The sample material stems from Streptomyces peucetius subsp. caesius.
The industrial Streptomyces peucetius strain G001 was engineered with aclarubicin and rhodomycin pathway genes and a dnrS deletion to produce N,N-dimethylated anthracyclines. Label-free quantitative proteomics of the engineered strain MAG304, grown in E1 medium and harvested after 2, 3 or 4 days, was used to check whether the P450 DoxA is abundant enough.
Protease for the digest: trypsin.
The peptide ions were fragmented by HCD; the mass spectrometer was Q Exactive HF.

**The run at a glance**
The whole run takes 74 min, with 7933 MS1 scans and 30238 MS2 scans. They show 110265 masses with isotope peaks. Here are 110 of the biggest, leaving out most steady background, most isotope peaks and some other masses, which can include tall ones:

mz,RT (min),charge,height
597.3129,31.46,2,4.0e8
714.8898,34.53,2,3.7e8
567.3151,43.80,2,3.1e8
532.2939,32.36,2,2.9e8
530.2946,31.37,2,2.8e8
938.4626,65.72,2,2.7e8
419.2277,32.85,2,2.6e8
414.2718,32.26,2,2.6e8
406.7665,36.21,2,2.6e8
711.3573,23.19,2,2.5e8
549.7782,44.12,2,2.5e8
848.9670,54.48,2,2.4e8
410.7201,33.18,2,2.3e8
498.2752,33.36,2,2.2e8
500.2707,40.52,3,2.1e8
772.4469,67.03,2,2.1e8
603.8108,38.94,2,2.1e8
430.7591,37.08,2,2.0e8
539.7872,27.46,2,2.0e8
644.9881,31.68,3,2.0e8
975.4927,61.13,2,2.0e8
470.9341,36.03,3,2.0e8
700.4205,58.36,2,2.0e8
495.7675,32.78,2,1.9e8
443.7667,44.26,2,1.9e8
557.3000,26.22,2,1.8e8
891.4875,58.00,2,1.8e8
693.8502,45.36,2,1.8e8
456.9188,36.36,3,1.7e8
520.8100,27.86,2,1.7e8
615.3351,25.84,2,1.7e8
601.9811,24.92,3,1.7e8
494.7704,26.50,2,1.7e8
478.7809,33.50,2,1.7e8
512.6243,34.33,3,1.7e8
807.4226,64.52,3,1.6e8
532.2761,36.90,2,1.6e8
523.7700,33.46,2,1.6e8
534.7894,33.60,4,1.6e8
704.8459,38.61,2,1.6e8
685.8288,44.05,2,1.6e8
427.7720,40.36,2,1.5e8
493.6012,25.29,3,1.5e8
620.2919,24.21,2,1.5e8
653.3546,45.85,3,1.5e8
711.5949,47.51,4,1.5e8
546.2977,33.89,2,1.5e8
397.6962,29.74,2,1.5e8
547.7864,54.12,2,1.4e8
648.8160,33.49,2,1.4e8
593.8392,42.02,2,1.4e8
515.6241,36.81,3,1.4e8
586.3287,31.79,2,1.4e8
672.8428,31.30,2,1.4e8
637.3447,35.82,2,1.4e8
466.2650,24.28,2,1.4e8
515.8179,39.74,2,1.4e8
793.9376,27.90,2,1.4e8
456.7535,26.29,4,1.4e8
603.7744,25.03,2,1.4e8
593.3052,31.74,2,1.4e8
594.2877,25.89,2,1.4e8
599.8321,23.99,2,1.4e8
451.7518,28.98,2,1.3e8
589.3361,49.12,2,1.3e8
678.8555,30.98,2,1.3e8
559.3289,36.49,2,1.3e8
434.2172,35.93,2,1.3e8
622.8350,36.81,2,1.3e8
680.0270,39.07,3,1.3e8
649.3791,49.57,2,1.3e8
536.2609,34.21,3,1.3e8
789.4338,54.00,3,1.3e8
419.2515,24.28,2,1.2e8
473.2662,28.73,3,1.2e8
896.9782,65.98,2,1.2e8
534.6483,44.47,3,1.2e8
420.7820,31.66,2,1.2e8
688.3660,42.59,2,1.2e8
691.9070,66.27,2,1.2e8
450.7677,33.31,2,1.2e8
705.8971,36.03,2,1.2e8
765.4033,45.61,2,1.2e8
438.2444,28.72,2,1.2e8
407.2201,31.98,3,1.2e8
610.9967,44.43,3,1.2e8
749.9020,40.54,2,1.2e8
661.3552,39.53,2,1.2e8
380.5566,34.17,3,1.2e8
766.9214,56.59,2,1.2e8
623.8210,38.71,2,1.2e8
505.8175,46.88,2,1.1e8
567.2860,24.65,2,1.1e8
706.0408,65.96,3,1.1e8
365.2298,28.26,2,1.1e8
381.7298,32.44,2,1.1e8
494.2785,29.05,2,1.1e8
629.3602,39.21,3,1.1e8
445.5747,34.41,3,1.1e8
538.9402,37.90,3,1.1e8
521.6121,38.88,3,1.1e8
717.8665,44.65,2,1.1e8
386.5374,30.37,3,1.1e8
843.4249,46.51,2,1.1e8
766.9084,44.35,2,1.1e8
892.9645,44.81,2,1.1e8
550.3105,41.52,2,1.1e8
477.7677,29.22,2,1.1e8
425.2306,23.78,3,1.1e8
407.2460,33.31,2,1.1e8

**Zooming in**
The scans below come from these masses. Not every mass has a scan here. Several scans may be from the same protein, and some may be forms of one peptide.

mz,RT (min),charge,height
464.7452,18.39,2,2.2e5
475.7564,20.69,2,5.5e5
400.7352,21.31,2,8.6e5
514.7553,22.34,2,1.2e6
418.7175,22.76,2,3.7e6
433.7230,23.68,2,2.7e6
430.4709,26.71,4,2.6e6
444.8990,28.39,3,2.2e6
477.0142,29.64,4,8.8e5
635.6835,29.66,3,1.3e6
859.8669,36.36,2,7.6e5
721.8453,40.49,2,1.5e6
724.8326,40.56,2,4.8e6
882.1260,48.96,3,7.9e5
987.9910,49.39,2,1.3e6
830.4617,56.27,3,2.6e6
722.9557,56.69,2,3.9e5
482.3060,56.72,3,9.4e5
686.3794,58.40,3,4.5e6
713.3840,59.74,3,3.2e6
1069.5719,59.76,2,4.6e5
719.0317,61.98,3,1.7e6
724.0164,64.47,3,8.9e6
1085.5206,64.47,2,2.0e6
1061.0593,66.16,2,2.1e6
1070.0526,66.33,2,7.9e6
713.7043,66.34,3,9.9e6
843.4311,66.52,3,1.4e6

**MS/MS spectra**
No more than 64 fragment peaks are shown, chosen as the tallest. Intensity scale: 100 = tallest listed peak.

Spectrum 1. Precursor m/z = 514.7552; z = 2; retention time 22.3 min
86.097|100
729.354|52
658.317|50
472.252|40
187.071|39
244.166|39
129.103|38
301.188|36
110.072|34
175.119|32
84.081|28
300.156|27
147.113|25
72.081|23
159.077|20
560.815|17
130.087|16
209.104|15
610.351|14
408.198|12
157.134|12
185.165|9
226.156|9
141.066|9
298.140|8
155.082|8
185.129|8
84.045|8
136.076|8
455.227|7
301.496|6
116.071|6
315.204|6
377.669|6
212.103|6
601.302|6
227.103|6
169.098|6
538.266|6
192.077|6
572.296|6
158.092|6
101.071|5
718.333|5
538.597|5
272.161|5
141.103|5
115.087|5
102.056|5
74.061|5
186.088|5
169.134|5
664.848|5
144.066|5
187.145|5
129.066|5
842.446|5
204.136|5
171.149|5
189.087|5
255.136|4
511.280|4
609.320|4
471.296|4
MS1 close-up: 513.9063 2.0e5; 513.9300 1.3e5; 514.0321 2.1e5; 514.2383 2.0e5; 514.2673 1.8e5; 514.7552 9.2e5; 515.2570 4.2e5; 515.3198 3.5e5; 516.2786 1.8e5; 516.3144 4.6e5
Call: DALAEGPAER [secure, 98%]
What each peak is:
84.045,imm. E-H2O
86.097,imm. L/I
102.056,imm. E
141.103,internal-PA-CO
155.082,internal-GP
157.134,internal-AL-CO
158.092,y1-NH3
159.077,a2
169.098,internal-PA
175.119,y1
185.129,internal-AL
187.071,b2
272.161,a3
298.140,internal-PAE
300.156,b3
455.227,y4-NH3
472.252,y4
658.317,y6
729.354,y7
842.446,y8

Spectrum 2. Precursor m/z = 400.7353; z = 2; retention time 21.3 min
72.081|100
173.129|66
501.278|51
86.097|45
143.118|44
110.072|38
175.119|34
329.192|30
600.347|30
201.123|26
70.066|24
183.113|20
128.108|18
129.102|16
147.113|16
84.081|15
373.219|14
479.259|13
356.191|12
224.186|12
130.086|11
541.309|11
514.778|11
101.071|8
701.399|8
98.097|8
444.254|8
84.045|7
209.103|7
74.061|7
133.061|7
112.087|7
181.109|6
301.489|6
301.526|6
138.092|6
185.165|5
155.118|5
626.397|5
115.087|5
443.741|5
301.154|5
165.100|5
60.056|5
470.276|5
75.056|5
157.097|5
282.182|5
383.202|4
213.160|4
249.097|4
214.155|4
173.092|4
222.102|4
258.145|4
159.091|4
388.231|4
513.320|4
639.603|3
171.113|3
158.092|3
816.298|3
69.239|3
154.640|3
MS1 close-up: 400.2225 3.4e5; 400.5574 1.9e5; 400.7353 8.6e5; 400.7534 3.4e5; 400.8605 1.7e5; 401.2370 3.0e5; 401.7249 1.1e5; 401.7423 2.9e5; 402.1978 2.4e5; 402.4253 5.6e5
Call: VTVGAPTR [secure, 99%]
What each peak is:
70.066,imm. P
72.081,imm. V
74.061,imm. T
112.087,imm. R-NH3
129.102,internal-VG-CO
157.097,internal-VG
158.092,y1-NH3
173.129,a2
175.119,y1
183.113,b2-H2O
201.123,b2
258.145,internal-TVG
282.182,b3-H2O
356.191,y3-NH3
373.219,y3
444.254,y4
501.278,y5
600.347,y6
701.399,y7

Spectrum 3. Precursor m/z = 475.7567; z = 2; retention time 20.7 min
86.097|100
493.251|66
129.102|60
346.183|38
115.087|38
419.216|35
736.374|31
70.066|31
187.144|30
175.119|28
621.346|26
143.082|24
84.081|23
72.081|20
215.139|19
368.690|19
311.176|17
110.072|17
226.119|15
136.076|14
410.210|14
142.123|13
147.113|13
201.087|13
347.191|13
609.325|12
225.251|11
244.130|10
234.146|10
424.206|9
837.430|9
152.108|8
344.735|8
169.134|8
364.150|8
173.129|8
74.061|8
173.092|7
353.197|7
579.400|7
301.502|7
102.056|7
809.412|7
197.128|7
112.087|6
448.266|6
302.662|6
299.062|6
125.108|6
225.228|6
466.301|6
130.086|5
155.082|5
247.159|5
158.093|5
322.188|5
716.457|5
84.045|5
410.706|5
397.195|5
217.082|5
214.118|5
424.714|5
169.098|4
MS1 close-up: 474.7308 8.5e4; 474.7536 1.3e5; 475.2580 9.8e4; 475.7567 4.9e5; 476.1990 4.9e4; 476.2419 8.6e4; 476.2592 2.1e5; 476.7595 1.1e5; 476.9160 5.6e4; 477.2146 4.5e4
Call: LTDKFGNR [secure, 99%]
What each peak is:
74.061,imm. T
84.081,imm. K-NH3
86.097,imm. L/I
112.087,imm. R-NH3
158.093,y1-NH3
175.119,y1
187.144,a2
197.128,b2-H2O
215.139,b2
217.082,internal-TD
244.130,internal-DK
302.662,y5-NH3²⁺
311.176,y5²⁺
346.183,y3
368.690,y6²⁺
410.210,y7-H2O²⁺
419.216,y7²⁺
493.251,y4
621.346,y5
736.374,y6

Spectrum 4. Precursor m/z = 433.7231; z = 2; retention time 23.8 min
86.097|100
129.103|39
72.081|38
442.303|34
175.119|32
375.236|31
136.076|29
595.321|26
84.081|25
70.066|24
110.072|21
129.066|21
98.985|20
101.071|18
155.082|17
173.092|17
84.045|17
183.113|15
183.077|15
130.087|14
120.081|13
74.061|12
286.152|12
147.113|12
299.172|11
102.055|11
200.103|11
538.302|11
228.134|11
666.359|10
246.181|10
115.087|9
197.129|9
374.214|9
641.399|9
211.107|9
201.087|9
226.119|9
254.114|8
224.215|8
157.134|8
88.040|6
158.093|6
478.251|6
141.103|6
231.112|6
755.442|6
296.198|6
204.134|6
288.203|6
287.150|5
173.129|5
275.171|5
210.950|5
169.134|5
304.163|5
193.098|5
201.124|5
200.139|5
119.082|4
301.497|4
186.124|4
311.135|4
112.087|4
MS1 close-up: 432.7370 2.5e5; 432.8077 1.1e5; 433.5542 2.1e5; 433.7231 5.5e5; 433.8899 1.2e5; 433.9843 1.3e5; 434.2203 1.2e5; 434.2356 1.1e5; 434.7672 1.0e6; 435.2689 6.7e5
Call: EAAGYSIR [secure, 99%]
What each peak is:
84.045,imm. E-H2O
86.097,imm. L/I
102.055,a1
112.087,imm. R-NH3
136.076,imm. Y
158.093,y1-NH3
173.092,a2
175.119,y1
183.077,b2-H2O
200.103,internal-AAG
201.087,b2
254.114,b3-H2O
288.203,y2
311.135,b4-H2O
375.236,y3
538.302,y4
595.321,y5
666.359,y6

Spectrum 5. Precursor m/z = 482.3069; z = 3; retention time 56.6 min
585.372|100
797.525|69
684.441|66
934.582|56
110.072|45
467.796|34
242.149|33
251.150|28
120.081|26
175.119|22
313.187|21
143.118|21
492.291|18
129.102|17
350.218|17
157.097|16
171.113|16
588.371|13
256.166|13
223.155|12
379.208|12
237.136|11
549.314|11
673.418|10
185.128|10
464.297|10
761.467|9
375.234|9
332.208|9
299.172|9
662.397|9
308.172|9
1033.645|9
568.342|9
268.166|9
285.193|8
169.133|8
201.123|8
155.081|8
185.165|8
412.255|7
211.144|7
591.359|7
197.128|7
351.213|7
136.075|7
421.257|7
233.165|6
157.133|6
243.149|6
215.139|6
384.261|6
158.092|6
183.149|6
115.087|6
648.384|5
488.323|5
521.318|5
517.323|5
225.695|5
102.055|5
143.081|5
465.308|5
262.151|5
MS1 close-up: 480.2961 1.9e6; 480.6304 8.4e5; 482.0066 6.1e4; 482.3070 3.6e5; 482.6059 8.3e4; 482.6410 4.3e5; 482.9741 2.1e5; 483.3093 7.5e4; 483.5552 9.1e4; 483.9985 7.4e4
Call: VGIAAVHLVPLSLR [secure, 99%]
What each peak is:
110.072,imm. H
115.087,internal-AA-CO
129.102,a2
143.081,internal-AA
143.118,internal-GI-CO
157.097,b2
157.133,internal-IA-CO
158.092,y1-NH3
169.133,internal-VP-CO
171.113,internal-GI
175.119,y1
183.149,internal-PL-CO
185.128,internal-IA
197.128,internal-VP
201.123,internal-LS
211.144,internal-PL
223.155,internal-HL-CO
237.136,internal-VH
242.149,internal-GIA
251.150,internal-HL
256.166,internal-IAA
308.172,internal-AVH
313.187,internal-GIAA
350.218,internal-VHL
375.234,y3
379.208,internal-AAVH
384.261,a5
412.255,b5
421.257,internal-AVHL
467.796,y8²⁺
488.323,y4
517.323,y9²⁺
568.342,y5-NH3
585.372,y5
588.371,y11²⁺
648.384,b7
673.418,y13²⁺
684.441,y6
761.467,b8
797.525,y7
934.582,y8
1033.645,y9

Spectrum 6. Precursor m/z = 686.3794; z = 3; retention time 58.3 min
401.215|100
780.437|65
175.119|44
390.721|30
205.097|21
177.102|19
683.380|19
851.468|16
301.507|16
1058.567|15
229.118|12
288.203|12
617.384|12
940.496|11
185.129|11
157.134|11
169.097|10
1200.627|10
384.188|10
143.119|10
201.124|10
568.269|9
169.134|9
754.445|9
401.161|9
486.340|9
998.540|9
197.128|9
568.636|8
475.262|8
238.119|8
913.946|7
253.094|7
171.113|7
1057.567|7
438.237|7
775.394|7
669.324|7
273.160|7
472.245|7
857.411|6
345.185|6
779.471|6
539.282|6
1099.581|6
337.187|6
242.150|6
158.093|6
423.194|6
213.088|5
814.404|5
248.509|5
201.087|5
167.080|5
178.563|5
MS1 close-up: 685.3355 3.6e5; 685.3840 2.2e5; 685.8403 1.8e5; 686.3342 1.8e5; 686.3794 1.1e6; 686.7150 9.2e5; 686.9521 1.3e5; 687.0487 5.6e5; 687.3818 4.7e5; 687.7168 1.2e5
Call: no reliable match

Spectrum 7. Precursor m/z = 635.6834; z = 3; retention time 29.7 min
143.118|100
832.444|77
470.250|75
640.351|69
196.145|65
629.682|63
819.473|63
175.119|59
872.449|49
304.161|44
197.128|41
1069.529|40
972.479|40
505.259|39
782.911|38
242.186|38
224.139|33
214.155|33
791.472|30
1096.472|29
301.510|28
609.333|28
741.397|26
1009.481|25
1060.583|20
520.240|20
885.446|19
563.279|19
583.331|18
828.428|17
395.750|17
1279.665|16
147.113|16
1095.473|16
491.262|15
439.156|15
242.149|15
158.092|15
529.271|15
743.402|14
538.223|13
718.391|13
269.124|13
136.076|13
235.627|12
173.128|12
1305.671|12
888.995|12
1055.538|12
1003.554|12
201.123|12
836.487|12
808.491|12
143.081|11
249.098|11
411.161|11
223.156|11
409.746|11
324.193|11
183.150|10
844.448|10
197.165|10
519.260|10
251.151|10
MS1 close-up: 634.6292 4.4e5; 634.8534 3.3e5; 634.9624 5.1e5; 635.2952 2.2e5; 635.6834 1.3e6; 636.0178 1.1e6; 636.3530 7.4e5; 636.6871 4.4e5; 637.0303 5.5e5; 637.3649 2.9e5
Call: QLVERPLPSGSTGIGHTR [secure, 99%]
What each peak is:
158.092,y1-NH3
175.119,y1
214.155,a2
224.139,b2-H2O
235.627,y4²⁺
242.149,b2
324.193,b3-NH3
409.746,b7-H2O²⁺
470.250,y4
583.331,y5
609.333,b5-NH3
629.682,parent-H2O³⁺
640.351,y6
718.391,b14²⁺
741.397,y7
782.911,y15²⁺
819.473,b7-NH3
828.428,y8
832.444,y16²⁺
836.487,b7
885.446,y9
888.995,y17²⁺
972.479,y10
1003.554,b9-NH3
1060.583,b10-NH3
1069.529,y11
1279.665,y13
1305.671,b13-NH3

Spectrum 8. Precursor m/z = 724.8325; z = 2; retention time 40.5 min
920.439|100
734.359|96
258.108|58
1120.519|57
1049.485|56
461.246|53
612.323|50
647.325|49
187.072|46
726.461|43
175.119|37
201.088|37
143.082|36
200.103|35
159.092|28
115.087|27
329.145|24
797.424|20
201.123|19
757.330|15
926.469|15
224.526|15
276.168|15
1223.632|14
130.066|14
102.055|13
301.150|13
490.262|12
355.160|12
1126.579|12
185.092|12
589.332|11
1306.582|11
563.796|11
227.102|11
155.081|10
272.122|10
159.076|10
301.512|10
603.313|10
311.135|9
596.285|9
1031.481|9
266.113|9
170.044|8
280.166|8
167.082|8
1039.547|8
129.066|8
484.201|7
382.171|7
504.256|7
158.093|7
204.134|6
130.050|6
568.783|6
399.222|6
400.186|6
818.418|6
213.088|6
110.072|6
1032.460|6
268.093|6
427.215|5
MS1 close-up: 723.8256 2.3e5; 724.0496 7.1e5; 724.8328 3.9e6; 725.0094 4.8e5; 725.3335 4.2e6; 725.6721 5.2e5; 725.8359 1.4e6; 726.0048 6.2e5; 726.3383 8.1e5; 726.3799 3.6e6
Call: AAGEAEWSWGQTR [secure, 99%]
What each peak is:
102.055,imm. E
115.087,a2
129.066,internal-AG
143.082,b2
158.093,y1-NH3
159.076,internal-GE-CO
159.092,imm. W
175.119,y1
187.072,internal-GE
200.103,b3
201.088,internal-EA
258.108,internal-AGE
276.168,y2
301.150,a4
311.135,b4-H2O
329.145,b4
382.171,b5-H2O
400.186,b5
461.246,y4
647.325,y5
734.359,y6
920.439,y7
1031.481,y8-H2O
1032.460,y8-NH3
1049.485,y8
1120.519,y9
1306.582,y11

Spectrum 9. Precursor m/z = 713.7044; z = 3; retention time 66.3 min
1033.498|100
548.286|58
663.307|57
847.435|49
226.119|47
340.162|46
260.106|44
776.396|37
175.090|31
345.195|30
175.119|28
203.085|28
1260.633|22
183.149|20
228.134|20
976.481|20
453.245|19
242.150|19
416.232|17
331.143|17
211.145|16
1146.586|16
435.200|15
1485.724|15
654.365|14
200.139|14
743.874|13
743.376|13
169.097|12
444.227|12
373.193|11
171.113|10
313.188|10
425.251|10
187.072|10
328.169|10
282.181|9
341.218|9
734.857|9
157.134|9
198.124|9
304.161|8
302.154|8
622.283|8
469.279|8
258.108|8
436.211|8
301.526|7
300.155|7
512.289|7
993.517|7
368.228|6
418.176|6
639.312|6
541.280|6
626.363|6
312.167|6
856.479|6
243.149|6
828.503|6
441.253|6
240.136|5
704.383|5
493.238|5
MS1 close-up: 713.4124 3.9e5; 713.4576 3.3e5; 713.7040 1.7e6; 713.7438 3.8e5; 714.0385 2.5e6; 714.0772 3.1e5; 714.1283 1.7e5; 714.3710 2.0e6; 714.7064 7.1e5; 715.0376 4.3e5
Call: AMGIAPLPQNLGEAIDLMER [secure, 99%]
What each peak is:
169.097,internal-AP
171.113,internal-GI
175.090,a2
175.119,y1
183.149,internal-PL-CO
187.072,internal-GE
198.124,internal-PQ-CO
200.139,internal-NL-CO
203.085,b2
211.145,internal-PL
226.119,internal-PQ
228.134,internal-NL
242.150,internal-GIA
258.108,internal-GEA
260.106,b3
282.181,internal-IAP
300.155,internal-LGE
302.154,internal-MGI
304.161,y2
340.162,internal-PQN
345.195,a4
373.193,b4
416.232,a5
418.176,y3-NH3
435.200,y3
444.227,b5
453.245,internal-LPQN
541.280,b6
548.286,y4
639.312,internal-PQNLGE
654.365,b7
663.307,y5
734.857,y13-NH3²⁺
743.376,y13²⁺
743.874,y13²⁺ iso1
776.396,y6
847.435,y7
976.481,y8
993.517,b10
1033.498,y9
1146.586,y10
1260.633,y11
1485.724,y13

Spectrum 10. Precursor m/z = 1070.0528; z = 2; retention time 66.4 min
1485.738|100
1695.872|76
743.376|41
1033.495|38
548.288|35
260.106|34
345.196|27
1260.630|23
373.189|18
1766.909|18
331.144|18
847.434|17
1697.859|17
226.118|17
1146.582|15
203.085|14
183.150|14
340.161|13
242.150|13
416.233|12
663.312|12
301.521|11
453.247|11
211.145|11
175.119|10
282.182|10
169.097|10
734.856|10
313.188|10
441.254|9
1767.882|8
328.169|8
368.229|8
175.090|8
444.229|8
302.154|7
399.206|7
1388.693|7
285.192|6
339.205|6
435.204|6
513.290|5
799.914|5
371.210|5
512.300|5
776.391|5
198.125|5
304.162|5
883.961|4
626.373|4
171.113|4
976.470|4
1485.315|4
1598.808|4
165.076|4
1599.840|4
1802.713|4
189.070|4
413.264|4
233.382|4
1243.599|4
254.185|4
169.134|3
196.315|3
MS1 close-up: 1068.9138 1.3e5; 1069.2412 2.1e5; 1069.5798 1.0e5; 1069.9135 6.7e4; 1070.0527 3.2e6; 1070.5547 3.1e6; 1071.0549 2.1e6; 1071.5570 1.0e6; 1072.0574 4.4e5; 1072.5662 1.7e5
Same neutral mass as scan 9, in a different charge state and at about the same time. Shared peaks include that scan's y6, y7, y8, y9, y10, y11, y13 and y13²⁺.
Call: AMGIAPLPQNLGEAIDLMER [secure, 99%]
What each peak is:
169.097,internal-AP
171.113,internal-GI
175.090,a2
175.119,y1
183.150,internal-PL-CO
189.070,internal-MG
198.125,internal-PQ-CO
203.085,b2
211.145,internal-PL
226.118,internal-PQ
242.150,internal-GIA
260.106,b3
282.182,internal-IAP
302.154,internal-MGI
304.162,y2
339.205,internal-LPQ
340.161,internal-PQN
345.196,a4
373.189,b4
416.233,a5
435.204,y3
444.229,b5
453.247,internal-LPQN
548.288,y4
663.312,y5
734.856,y13-NH3²⁺
743.376,y13²⁺
776.391,y6
799.914,y14²⁺
847.434,y7
883.961,y16²⁺
976.470,y8
1033.495,y9
1146.582,y10
1243.599,y11-NH3
1260.630,y11
1388.693,y12
1485.738,y13
1598.808,y14
1695.872,y15
1766.909,y16

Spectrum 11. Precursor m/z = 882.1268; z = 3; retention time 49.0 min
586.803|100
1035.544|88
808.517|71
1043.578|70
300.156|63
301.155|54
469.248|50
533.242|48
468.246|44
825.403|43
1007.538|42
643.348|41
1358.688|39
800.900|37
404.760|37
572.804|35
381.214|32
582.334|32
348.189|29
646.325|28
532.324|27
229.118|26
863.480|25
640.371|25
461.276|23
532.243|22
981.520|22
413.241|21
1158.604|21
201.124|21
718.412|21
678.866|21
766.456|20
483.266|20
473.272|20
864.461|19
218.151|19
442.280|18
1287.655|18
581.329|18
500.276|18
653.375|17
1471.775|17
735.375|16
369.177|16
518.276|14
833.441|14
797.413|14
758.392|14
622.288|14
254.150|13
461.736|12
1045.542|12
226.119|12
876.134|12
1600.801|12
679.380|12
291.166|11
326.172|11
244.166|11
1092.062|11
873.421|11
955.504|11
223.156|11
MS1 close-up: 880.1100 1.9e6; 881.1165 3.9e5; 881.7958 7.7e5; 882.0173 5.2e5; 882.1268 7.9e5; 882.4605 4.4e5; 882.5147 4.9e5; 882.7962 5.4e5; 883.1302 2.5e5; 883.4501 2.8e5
Call: LRHETGMPIHIAEDPLDSVALGSGK picked at isotope +1 [secure, 99%]
What each peak is:
291.166,y3
326.172,internal-DPL
348.189,y4
461.276,y5
461.736,b8²⁺
518.276,b9²⁺
532.324,internal-PIHIA
586.803,b10²⁺
643.348,b11²⁺
678.866,b12²⁺
718.412,y8
797.413,a7
800.900,b14²⁺
825.403,b7
833.441,y9
1035.544,b9
1043.578,y11
1045.542,y21-H2O²⁺
1092.062,b20²⁺
1158.604,y12
1287.655,y13
1358.688,y14
1471.775,y15
1600.801,b14

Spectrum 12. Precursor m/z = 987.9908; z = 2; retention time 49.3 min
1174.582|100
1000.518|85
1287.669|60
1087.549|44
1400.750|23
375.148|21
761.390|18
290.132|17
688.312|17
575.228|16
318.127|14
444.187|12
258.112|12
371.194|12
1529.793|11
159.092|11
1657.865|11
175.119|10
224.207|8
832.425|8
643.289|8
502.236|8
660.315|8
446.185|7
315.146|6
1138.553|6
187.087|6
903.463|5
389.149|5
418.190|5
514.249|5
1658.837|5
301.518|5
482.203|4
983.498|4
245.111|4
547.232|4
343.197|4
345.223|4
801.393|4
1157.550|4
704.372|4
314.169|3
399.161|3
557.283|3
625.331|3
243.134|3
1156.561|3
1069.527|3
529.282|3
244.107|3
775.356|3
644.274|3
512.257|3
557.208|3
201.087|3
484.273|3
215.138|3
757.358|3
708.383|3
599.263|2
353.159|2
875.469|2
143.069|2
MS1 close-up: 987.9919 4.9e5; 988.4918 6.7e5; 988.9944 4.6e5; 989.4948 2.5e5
Call: MWGAEIISSPAAGGSNTAVR [secure, 99%]
What each peak is:
159.092,imm. W
175.119,y1
201.087,internal-AE
215.138,internal-EI-CO
243.134,internal-EI
244.107,internal-WG
290.132,a2
314.169,internal-AEI
315.146,internal-WGA
318.127,b2
345.223,y3
371.194,internal-GAEI
375.148,b3
418.190,a4
444.187,internal-WGAE
446.185,b4
547.232,a5
575.228,b5
660.315,a6
688.312,b6
704.372,y7
761.390,y8
801.393,b7
832.425,y9
903.463,y10
983.498,y11-NH3
1000.518,y11
1087.549,y12
1156.561,y13-H2O
1157.550,y13-NH3
1174.582,y13
1287.669,y14
1400.750,y15
1529.793,y16

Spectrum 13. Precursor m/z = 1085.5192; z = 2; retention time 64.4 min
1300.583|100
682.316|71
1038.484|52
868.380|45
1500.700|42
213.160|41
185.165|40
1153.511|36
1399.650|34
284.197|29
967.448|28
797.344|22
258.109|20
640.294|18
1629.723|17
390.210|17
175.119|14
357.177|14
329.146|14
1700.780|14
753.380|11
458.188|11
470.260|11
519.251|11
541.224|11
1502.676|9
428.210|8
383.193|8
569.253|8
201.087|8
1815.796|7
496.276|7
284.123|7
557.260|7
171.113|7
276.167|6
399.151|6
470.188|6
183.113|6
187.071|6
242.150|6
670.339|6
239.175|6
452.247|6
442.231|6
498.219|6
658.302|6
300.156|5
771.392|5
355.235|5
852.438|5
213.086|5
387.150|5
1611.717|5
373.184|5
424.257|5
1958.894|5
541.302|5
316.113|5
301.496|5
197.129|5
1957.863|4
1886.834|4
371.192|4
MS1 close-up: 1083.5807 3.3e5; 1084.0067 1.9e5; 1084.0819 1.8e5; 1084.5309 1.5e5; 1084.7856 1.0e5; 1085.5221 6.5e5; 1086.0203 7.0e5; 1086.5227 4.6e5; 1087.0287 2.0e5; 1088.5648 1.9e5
Call: IVAADAETVFDAVADYENTR [secure, 99%]
What each peak is:
171.113,internal-VA
175.119,y1
185.165,a2
187.071,internal-AD
201.087,internal-AE
213.160,b2
242.150,internal-VAA
258.109,internal-AAD
276.167,y2
284.197,b3
316.113,internal-DAE
329.146,internal-AADA
355.235,b4
357.177,internal-VAAD
373.184,y3-NH3
387.150,internal-ADAE
390.210,y3
452.247,b5-H2O
470.260,b5
519.251,y4
541.302,b6
670.339,b7
682.316,y5
753.380,b8-H2O
771.392,b8
797.344,y6
852.438,b9-H2O
868.380,y7
967.448,y8
1038.484,y9
1153.511,y10
1300.583,y11
1399.650,y12
1500.700,y13
1611.717,y14-H2O
1700.780,y15
1815.796,y16
1886.834,y17
1957.863,y18

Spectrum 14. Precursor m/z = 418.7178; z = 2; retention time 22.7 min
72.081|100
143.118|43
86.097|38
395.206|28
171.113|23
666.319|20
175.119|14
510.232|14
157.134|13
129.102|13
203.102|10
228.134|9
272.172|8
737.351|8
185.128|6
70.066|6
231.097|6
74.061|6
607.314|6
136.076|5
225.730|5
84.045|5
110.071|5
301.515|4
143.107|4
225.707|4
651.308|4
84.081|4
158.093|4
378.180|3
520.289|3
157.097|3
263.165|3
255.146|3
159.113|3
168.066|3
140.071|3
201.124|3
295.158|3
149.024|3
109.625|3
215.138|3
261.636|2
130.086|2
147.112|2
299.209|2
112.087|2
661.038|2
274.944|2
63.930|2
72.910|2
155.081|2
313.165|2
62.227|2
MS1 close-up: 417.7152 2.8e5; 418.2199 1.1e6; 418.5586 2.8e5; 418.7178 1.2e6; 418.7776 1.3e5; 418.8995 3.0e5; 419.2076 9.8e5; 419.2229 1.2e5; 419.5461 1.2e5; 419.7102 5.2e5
Call: VAGVDYGR [secure, 99%]
What each peak is:
72.081,imm. V
112.087,imm. R-NH3
129.102,internal-GV-CO
136.076,imm. Y
143.118,a2
157.097,internal-GV
158.093,y1-NH3
171.113,b2
175.119,y1
228.134,b3
378.180,y3-NH3
395.206,y3
510.232,y4
666.319,y6
737.351,y7

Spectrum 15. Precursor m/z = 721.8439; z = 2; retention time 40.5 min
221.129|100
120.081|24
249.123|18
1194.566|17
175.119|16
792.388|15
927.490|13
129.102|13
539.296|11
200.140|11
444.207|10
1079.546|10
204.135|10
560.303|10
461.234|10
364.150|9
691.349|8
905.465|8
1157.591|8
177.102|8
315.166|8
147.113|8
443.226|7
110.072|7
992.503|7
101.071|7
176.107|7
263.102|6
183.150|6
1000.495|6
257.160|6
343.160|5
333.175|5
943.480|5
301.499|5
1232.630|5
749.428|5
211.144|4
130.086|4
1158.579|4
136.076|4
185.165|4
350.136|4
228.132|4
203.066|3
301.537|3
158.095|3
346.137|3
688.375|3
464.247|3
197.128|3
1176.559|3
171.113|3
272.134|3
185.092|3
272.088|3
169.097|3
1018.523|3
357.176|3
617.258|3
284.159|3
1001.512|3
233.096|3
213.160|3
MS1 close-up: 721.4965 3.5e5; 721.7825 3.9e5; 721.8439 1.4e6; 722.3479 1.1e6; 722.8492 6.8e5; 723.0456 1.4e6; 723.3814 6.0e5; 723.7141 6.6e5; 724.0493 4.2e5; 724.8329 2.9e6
Call: TFDSSLTMVQEGK [secure, 99%]
What each peak is:
101.071,imm. Q
120.081,imm. F
129.102,y1-H2O
130.086,y1-NH3
147.113,y1
200.140,internal-VQ-CO
203.066,internal-DS
204.135,y2
221.129,a2
228.132,internal-VQ
233.096,internal-TM
249.123,b2
263.102,internal-FD
315.166,y3-H2O
333.175,y3
346.137,b3-H2O
350.136,internal-FDS
357.176,internal-VQE
364.150,b3
443.226,y4-H2O
444.207,y4-NH3
461.234,y4
560.303,y5
691.349,y6
792.388,y7
905.465,y8
992.503,y9
1079.546,y10
1176.559,y11-H2O
1194.566,y11

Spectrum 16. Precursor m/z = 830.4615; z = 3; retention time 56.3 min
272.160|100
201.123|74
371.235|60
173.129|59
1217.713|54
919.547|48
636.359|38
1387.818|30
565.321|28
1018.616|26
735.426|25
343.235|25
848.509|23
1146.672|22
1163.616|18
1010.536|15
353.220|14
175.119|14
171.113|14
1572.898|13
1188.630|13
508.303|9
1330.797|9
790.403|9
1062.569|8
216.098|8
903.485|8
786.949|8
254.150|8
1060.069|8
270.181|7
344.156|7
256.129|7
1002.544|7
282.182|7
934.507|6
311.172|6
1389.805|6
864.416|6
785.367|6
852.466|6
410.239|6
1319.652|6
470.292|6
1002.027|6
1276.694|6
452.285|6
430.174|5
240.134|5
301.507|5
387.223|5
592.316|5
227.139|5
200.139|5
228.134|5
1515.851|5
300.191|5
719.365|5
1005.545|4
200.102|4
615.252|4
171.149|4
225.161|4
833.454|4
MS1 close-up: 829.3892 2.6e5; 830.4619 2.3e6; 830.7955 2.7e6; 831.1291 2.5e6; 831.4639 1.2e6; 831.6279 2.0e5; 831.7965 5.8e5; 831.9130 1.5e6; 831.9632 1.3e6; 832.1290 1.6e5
Call: TVAVVGTGTMGQGIAQVALVAGHPVR [secure, 99%]
What each peak is:
171.113,internal-VA
173.129,a2
175.119,y1
200.102,internal-AQ
200.139,internal-QV-CO
201.123,b2
216.098,internal-GTG
228.134,internal-QV
254.150,b3-H2O
270.181,internal-VAV
272.160,b3
353.220,b4-H2O
452.285,b5-H2O
508.303,y4
565.321,y5
636.359,y6
735.426,y7
786.949,y16²⁺
848.509,y8
852.466,y17²⁺
919.547,y9
1002.027,y21-NH3²⁺
1010.536,y21²⁺
1018.616,y10
1060.069,b23²⁺
1146.672,y11
1217.713,y12
1330.797,y13
1387.818,y14
1572.898,y16

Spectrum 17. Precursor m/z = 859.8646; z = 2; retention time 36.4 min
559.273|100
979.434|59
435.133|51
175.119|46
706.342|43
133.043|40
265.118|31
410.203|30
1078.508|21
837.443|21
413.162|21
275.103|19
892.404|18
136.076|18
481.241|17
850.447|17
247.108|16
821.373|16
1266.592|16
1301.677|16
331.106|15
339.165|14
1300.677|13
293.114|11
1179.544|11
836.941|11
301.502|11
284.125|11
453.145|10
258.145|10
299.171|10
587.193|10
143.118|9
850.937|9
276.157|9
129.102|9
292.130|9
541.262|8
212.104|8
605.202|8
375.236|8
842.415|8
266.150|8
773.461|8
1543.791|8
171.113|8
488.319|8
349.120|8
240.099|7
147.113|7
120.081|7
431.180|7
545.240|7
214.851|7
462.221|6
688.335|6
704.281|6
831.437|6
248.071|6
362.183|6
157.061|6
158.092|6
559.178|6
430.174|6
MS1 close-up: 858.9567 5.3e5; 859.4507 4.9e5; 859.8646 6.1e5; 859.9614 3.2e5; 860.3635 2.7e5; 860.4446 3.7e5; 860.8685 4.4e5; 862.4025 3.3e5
Call: EYC[Carbamidomethyl]STVSADFPGEEK [secure, 99%]
What each peak is:
120.081,imm. F
129.102,y1-H2O
133.043,imm. C(cam)
136.076,imm. Y
147.113,y1
248.071,internal-C[Carbamidomethyl]S
258.145,y2-H2O
265.118,a2
275.103,b2-H2O
276.157,y2
284.125,internal-PGE
293.114,b2
331.106,internal-C[Carbamidomethyl]ST-H2O
349.120,internal-C[Carbamidomethyl]ST
435.133,b3-H2O
453.145,b3
462.221,y4
541.262,y5-H2O
559.273,y5
688.335,y6-H2O
706.342,y6
821.373,y7
892.404,y8
979.434,y9
1078.508,y10
1266.592,y12

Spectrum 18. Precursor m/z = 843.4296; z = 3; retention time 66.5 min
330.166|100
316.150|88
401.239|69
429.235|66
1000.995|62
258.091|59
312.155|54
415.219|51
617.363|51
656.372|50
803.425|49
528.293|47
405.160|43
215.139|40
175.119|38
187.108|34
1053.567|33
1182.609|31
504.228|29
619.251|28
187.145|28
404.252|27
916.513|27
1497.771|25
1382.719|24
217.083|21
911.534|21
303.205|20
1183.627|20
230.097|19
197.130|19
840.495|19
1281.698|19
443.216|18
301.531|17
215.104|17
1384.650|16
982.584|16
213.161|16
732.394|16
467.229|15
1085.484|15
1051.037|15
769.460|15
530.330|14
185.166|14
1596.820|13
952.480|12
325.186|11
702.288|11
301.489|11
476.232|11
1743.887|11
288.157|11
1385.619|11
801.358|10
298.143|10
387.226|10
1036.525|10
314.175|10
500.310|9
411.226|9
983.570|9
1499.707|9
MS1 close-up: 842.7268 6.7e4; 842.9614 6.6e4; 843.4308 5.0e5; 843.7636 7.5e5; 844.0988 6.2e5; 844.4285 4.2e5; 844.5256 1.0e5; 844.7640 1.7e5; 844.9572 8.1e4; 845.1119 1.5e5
Call: ITDVVPC[Carbamidomethyl]FVDTVEHIADGGVTGVK [secure, 99%]
What each peak is:
187.108,internal-DV-CO
187.145,a2
197.130,b2-H2O
215.104,internal-DV
215.139,b2
217.083,internal-TD
230.097,internal-PC[Carbamidomethyl]-CO
258.091,internal-PC[Carbamidomethyl]
298.143,internal-TDV-H2O
303.205,y3
312.155,b3-H2O
316.150,internal-TDV
330.166,b3
387.226,y4-NH3
401.239,a4
404.252,y4
405.160,internal-PC[Carbamidomethyl]F
411.226,b4-H2O
415.219,internal-TDVV
429.235,b4
467.229,internal-TVEH
500.310,a5
504.228,internal-VPC[Carbamidomethyl]F
528.293,b5
617.363,y7
732.394,y8
803.425,y9
916.513,y10
952.480,y18²⁺
1000.995,y19²⁺
1036.525,y11-NH3
1053.567,y11
1182.609,y12
1281.698,y13
1382.719,y14
1497.771,y15
1596.820,y16
1743.887,y17

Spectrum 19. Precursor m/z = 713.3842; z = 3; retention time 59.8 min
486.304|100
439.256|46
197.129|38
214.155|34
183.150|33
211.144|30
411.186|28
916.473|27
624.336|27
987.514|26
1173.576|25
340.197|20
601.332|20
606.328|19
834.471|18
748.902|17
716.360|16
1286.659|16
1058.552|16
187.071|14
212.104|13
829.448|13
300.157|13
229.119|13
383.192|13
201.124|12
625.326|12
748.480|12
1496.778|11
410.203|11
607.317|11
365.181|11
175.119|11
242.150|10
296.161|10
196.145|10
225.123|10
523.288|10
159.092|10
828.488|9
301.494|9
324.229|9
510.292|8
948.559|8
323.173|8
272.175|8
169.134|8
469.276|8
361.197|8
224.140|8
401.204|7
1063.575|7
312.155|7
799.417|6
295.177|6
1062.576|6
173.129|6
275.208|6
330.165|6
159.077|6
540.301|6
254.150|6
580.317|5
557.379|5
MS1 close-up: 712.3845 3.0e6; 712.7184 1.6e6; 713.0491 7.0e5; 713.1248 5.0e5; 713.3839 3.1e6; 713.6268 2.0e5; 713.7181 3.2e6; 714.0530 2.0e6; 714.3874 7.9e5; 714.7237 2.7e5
Call: QLADLTPLLDAASIDDPNKK [secure, 99%]
What each peak is:
159.077,internal-AS
173.129,internal-SI-CO
183.150,internal-PL-CO
187.071,internal-AD
201.124,internal-SI
211.144,internal-PL
212.104,internal-PN
214.155,a2
224.140,b2-H2O
225.123,b2-NH3
229.119,internal-DL
242.150,b2
275.208,y2
295.177,b3-H2O
296.161,b3-NH3
300.157,internal-LAD
312.155,internal-DLT-H2O
324.229,internal-PLL
330.165,internal-DLT
340.197,internal-PNK
401.204,internal-ADLT
410.203,b4-H2O
411.186,b4-NH3
439.256,internal-PLLD
469.276,y4-NH3
486.304,y4
510.292,internal-PLLDA
523.288,b5-H2O
601.332,y5
624.336,b6-H2O
625.326,b6-NH3
716.360,y6
748.902,y14²⁺
799.417,y15²⁺
829.448,y7
834.471,b8-H2O
916.473,y8
987.514,y9
1058.552,y10
1062.576,b10-H2O
1063.575,b10-NH3
1173.576,y11
1286.659,y12
1496.778,y14

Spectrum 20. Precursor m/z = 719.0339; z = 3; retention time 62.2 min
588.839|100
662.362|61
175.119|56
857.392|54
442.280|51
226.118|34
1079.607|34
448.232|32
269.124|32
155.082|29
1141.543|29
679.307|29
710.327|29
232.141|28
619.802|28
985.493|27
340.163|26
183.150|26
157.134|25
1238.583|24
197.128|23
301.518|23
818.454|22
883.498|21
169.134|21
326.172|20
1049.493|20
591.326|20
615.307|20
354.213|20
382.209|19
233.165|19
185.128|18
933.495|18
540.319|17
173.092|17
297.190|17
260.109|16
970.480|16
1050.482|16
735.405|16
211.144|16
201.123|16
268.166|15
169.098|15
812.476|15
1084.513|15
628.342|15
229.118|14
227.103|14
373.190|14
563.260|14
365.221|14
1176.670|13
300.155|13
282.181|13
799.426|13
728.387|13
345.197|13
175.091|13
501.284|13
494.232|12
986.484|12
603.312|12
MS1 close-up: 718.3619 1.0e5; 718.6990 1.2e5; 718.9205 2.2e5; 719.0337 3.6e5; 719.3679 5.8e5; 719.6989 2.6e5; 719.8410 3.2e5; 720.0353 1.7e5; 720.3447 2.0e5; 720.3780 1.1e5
Against scan 9, this peptide measures about 15.99 Da heavier. Recurring here: scan 9's b3, b4 and y1. Shifted by that mass: that scan's y5 to 679.307, y9 to 1049.493.
Call: AMGIAPLPQNLGEAIDLM[Oxidation]ER [probable, 90%]
What each peak is:
175.091,a2
175.119,y1
260.109,b3
345.197,a4
373.190,b4
615.307,y5-CH4SO
679.307,y5
799.426,y7-CH4SO
985.493,y9-CH4SO
1049.493,y9

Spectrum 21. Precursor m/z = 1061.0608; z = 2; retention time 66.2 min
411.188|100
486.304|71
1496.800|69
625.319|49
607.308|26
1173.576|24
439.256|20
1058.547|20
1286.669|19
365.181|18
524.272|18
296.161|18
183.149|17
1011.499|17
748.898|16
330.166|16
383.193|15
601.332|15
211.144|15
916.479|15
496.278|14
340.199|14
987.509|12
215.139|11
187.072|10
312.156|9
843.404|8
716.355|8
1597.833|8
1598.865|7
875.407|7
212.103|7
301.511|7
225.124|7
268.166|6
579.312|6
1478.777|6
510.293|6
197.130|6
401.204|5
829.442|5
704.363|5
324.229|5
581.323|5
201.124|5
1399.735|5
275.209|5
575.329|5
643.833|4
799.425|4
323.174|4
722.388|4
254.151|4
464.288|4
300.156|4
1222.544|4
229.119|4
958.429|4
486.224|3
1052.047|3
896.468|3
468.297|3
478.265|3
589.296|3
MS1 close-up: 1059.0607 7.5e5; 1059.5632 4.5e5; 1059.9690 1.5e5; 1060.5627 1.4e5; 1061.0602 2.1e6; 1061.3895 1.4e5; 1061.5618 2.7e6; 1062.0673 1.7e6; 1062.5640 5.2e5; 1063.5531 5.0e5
Relative to scan 19, the neutral mass is about 17.02 Da lighter. Shared peaks include scan 19's y8, y9, y10, y11, y12, y14, y14²⁺ and y15²⁺. Shifted by that mass: that scan's b2 to 225.124.
Call: [Gln->pyro-Glu]-QLADLTPLLDAASIDDPNKK [secure, 99%]
What each peak is:
183.149,internal-PL-CO
187.072,internal-AD
197.130,a2
201.124,internal-SI
211.144,internal-PL
212.103,internal-PN
215.139,internal-LT
225.124,b2
229.119,internal-DL
268.166,a3
275.209,y2
296.161,b3
300.156,internal-LAD
312.156,internal-DLT-H2O
324.229,internal-PLL
330.166,internal-DLT
340.199,internal-PNK
383.193,a4
401.204,internal-ADLT
411.188,b4
439.256,internal-PLLD
486.304,y4
496.278,a5
510.293,internal-PLLDA
524.272,b5
601.332,y5
607.308,b6-H2O
625.319,b6
643.833,y12²⁺
704.363,b7-H2O
716.355,y6
748.898,y14²⁺
799.425,y15²⁺
829.442,y7
916.479,y8
987.509,y9
1052.047,parent-H2O²⁺
1058.547,y10
1173.576,y11
1286.669,y12
1399.735,y13
1478.777,y14-H2O
1496.800,y14
1597.833,y15

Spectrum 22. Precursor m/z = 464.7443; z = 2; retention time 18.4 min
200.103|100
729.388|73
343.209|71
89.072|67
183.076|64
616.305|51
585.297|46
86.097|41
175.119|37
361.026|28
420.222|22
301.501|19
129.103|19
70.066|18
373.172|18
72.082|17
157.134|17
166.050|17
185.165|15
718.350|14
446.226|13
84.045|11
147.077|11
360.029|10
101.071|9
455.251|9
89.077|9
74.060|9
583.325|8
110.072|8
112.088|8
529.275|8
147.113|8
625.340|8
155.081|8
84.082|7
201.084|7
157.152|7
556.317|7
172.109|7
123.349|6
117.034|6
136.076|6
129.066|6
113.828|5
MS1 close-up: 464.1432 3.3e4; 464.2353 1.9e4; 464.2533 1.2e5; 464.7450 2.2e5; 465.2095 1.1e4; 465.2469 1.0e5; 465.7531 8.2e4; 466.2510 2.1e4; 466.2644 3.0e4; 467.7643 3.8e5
Call: AQLSRPEQ [probable, 90%]
What each peak is:
70.066,imm. P
84.045,imm. E-H2O
86.097,imm. L/I
101.071,imm. Q
112.088,imm. R-NH3
129.066,y1-H2O
147.077,y1
172.109,a2
183.076,b2-NH3
200.103,b2
373.172,y3
420.222,y7-H2O²⁺
529.275,y4
556.317,b5
616.305,y5
729.388,y6

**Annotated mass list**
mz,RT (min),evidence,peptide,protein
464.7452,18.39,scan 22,AQLSRPEQ,-
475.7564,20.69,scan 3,LTDKFGNR,-
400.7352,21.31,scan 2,VTVGAPTR,-
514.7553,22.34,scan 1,DALAEGPAER,-
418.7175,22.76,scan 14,VAGVDYGR,-
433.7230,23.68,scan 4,EAAGYSIR,Helix-turn-helix domain-containing protein (A0ABY6IC78)
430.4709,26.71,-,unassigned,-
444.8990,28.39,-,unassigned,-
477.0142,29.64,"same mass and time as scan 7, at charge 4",QLVERPLPSGSTGIGHTR,-
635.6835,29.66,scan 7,QLVERPLPSGSTGIGHTR,-
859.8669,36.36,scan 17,EYC[Carbamidomethyl]STVSADFPGEEK,-
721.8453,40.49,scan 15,TFDSSLTMVQEGK,-
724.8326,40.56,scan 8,AAGEAEWSWGQTR,Helix-turn-helix domain-containing protein (A0ABY6IC78)
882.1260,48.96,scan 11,LRHETGMPIHIAEDPLDSVALGSGK picked at isotope +1,-
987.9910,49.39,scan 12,MWGAEIISSPAAGGSNTAVR,-
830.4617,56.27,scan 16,TVAVVGTGTMGQGIAQVALVAGHPVR,-
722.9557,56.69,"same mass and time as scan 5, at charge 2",VGIAAVHLVPLSLR,NUDIX hydrolase (A0ABY6I8D8)
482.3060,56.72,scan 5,VGIAAVHLVPLSLR,NUDIX hydrolase (A0ABY6I8D8)
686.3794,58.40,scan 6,unassigned,-
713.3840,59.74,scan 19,QLADLTPLLDAASIDDPNKK,-
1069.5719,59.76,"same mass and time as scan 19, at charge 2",QLADLTPLLDAASIDDPNKK,-
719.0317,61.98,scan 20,AMGIAPLPQNLGEAIDLM[Oxidation]ER,-
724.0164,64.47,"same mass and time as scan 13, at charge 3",IVAADAETVFDAVADYENTR,SRPBCC family protein (A0ABY6IEQ1)
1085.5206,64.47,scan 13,IVAADAETVFDAVADYENTR,SRPBCC family protein (A0ABY6IEQ1)
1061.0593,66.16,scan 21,[Gln->pyro-Glu]-QLADLTPLLDAASIDDPNKK,-
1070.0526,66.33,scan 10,AMGIAPLPQNLGEAIDLMER,-
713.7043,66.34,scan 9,AMGIAPLPQNLGEAIDLMER,-
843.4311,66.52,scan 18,ITDVVPC[Carbamidomethyl]FVDTVEHIADGGVTGVK,NUDIX hydrolase (A0ABY6I8D8)

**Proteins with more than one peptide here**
- Scans 4 and 8: 2 peptides of Helix-turn-helix domain-containing protein (OGH68_20340, A0ABY6IC78). These scans cover residues 2-14 and 45-52 of its 300 residues.
- Scans 5 and 18: 2 peptides of NUDIX hydrolase (OGH68_18440, A0ABY6I8D8). These scans cover residues 65-88 and 127-140 of its 159 residues.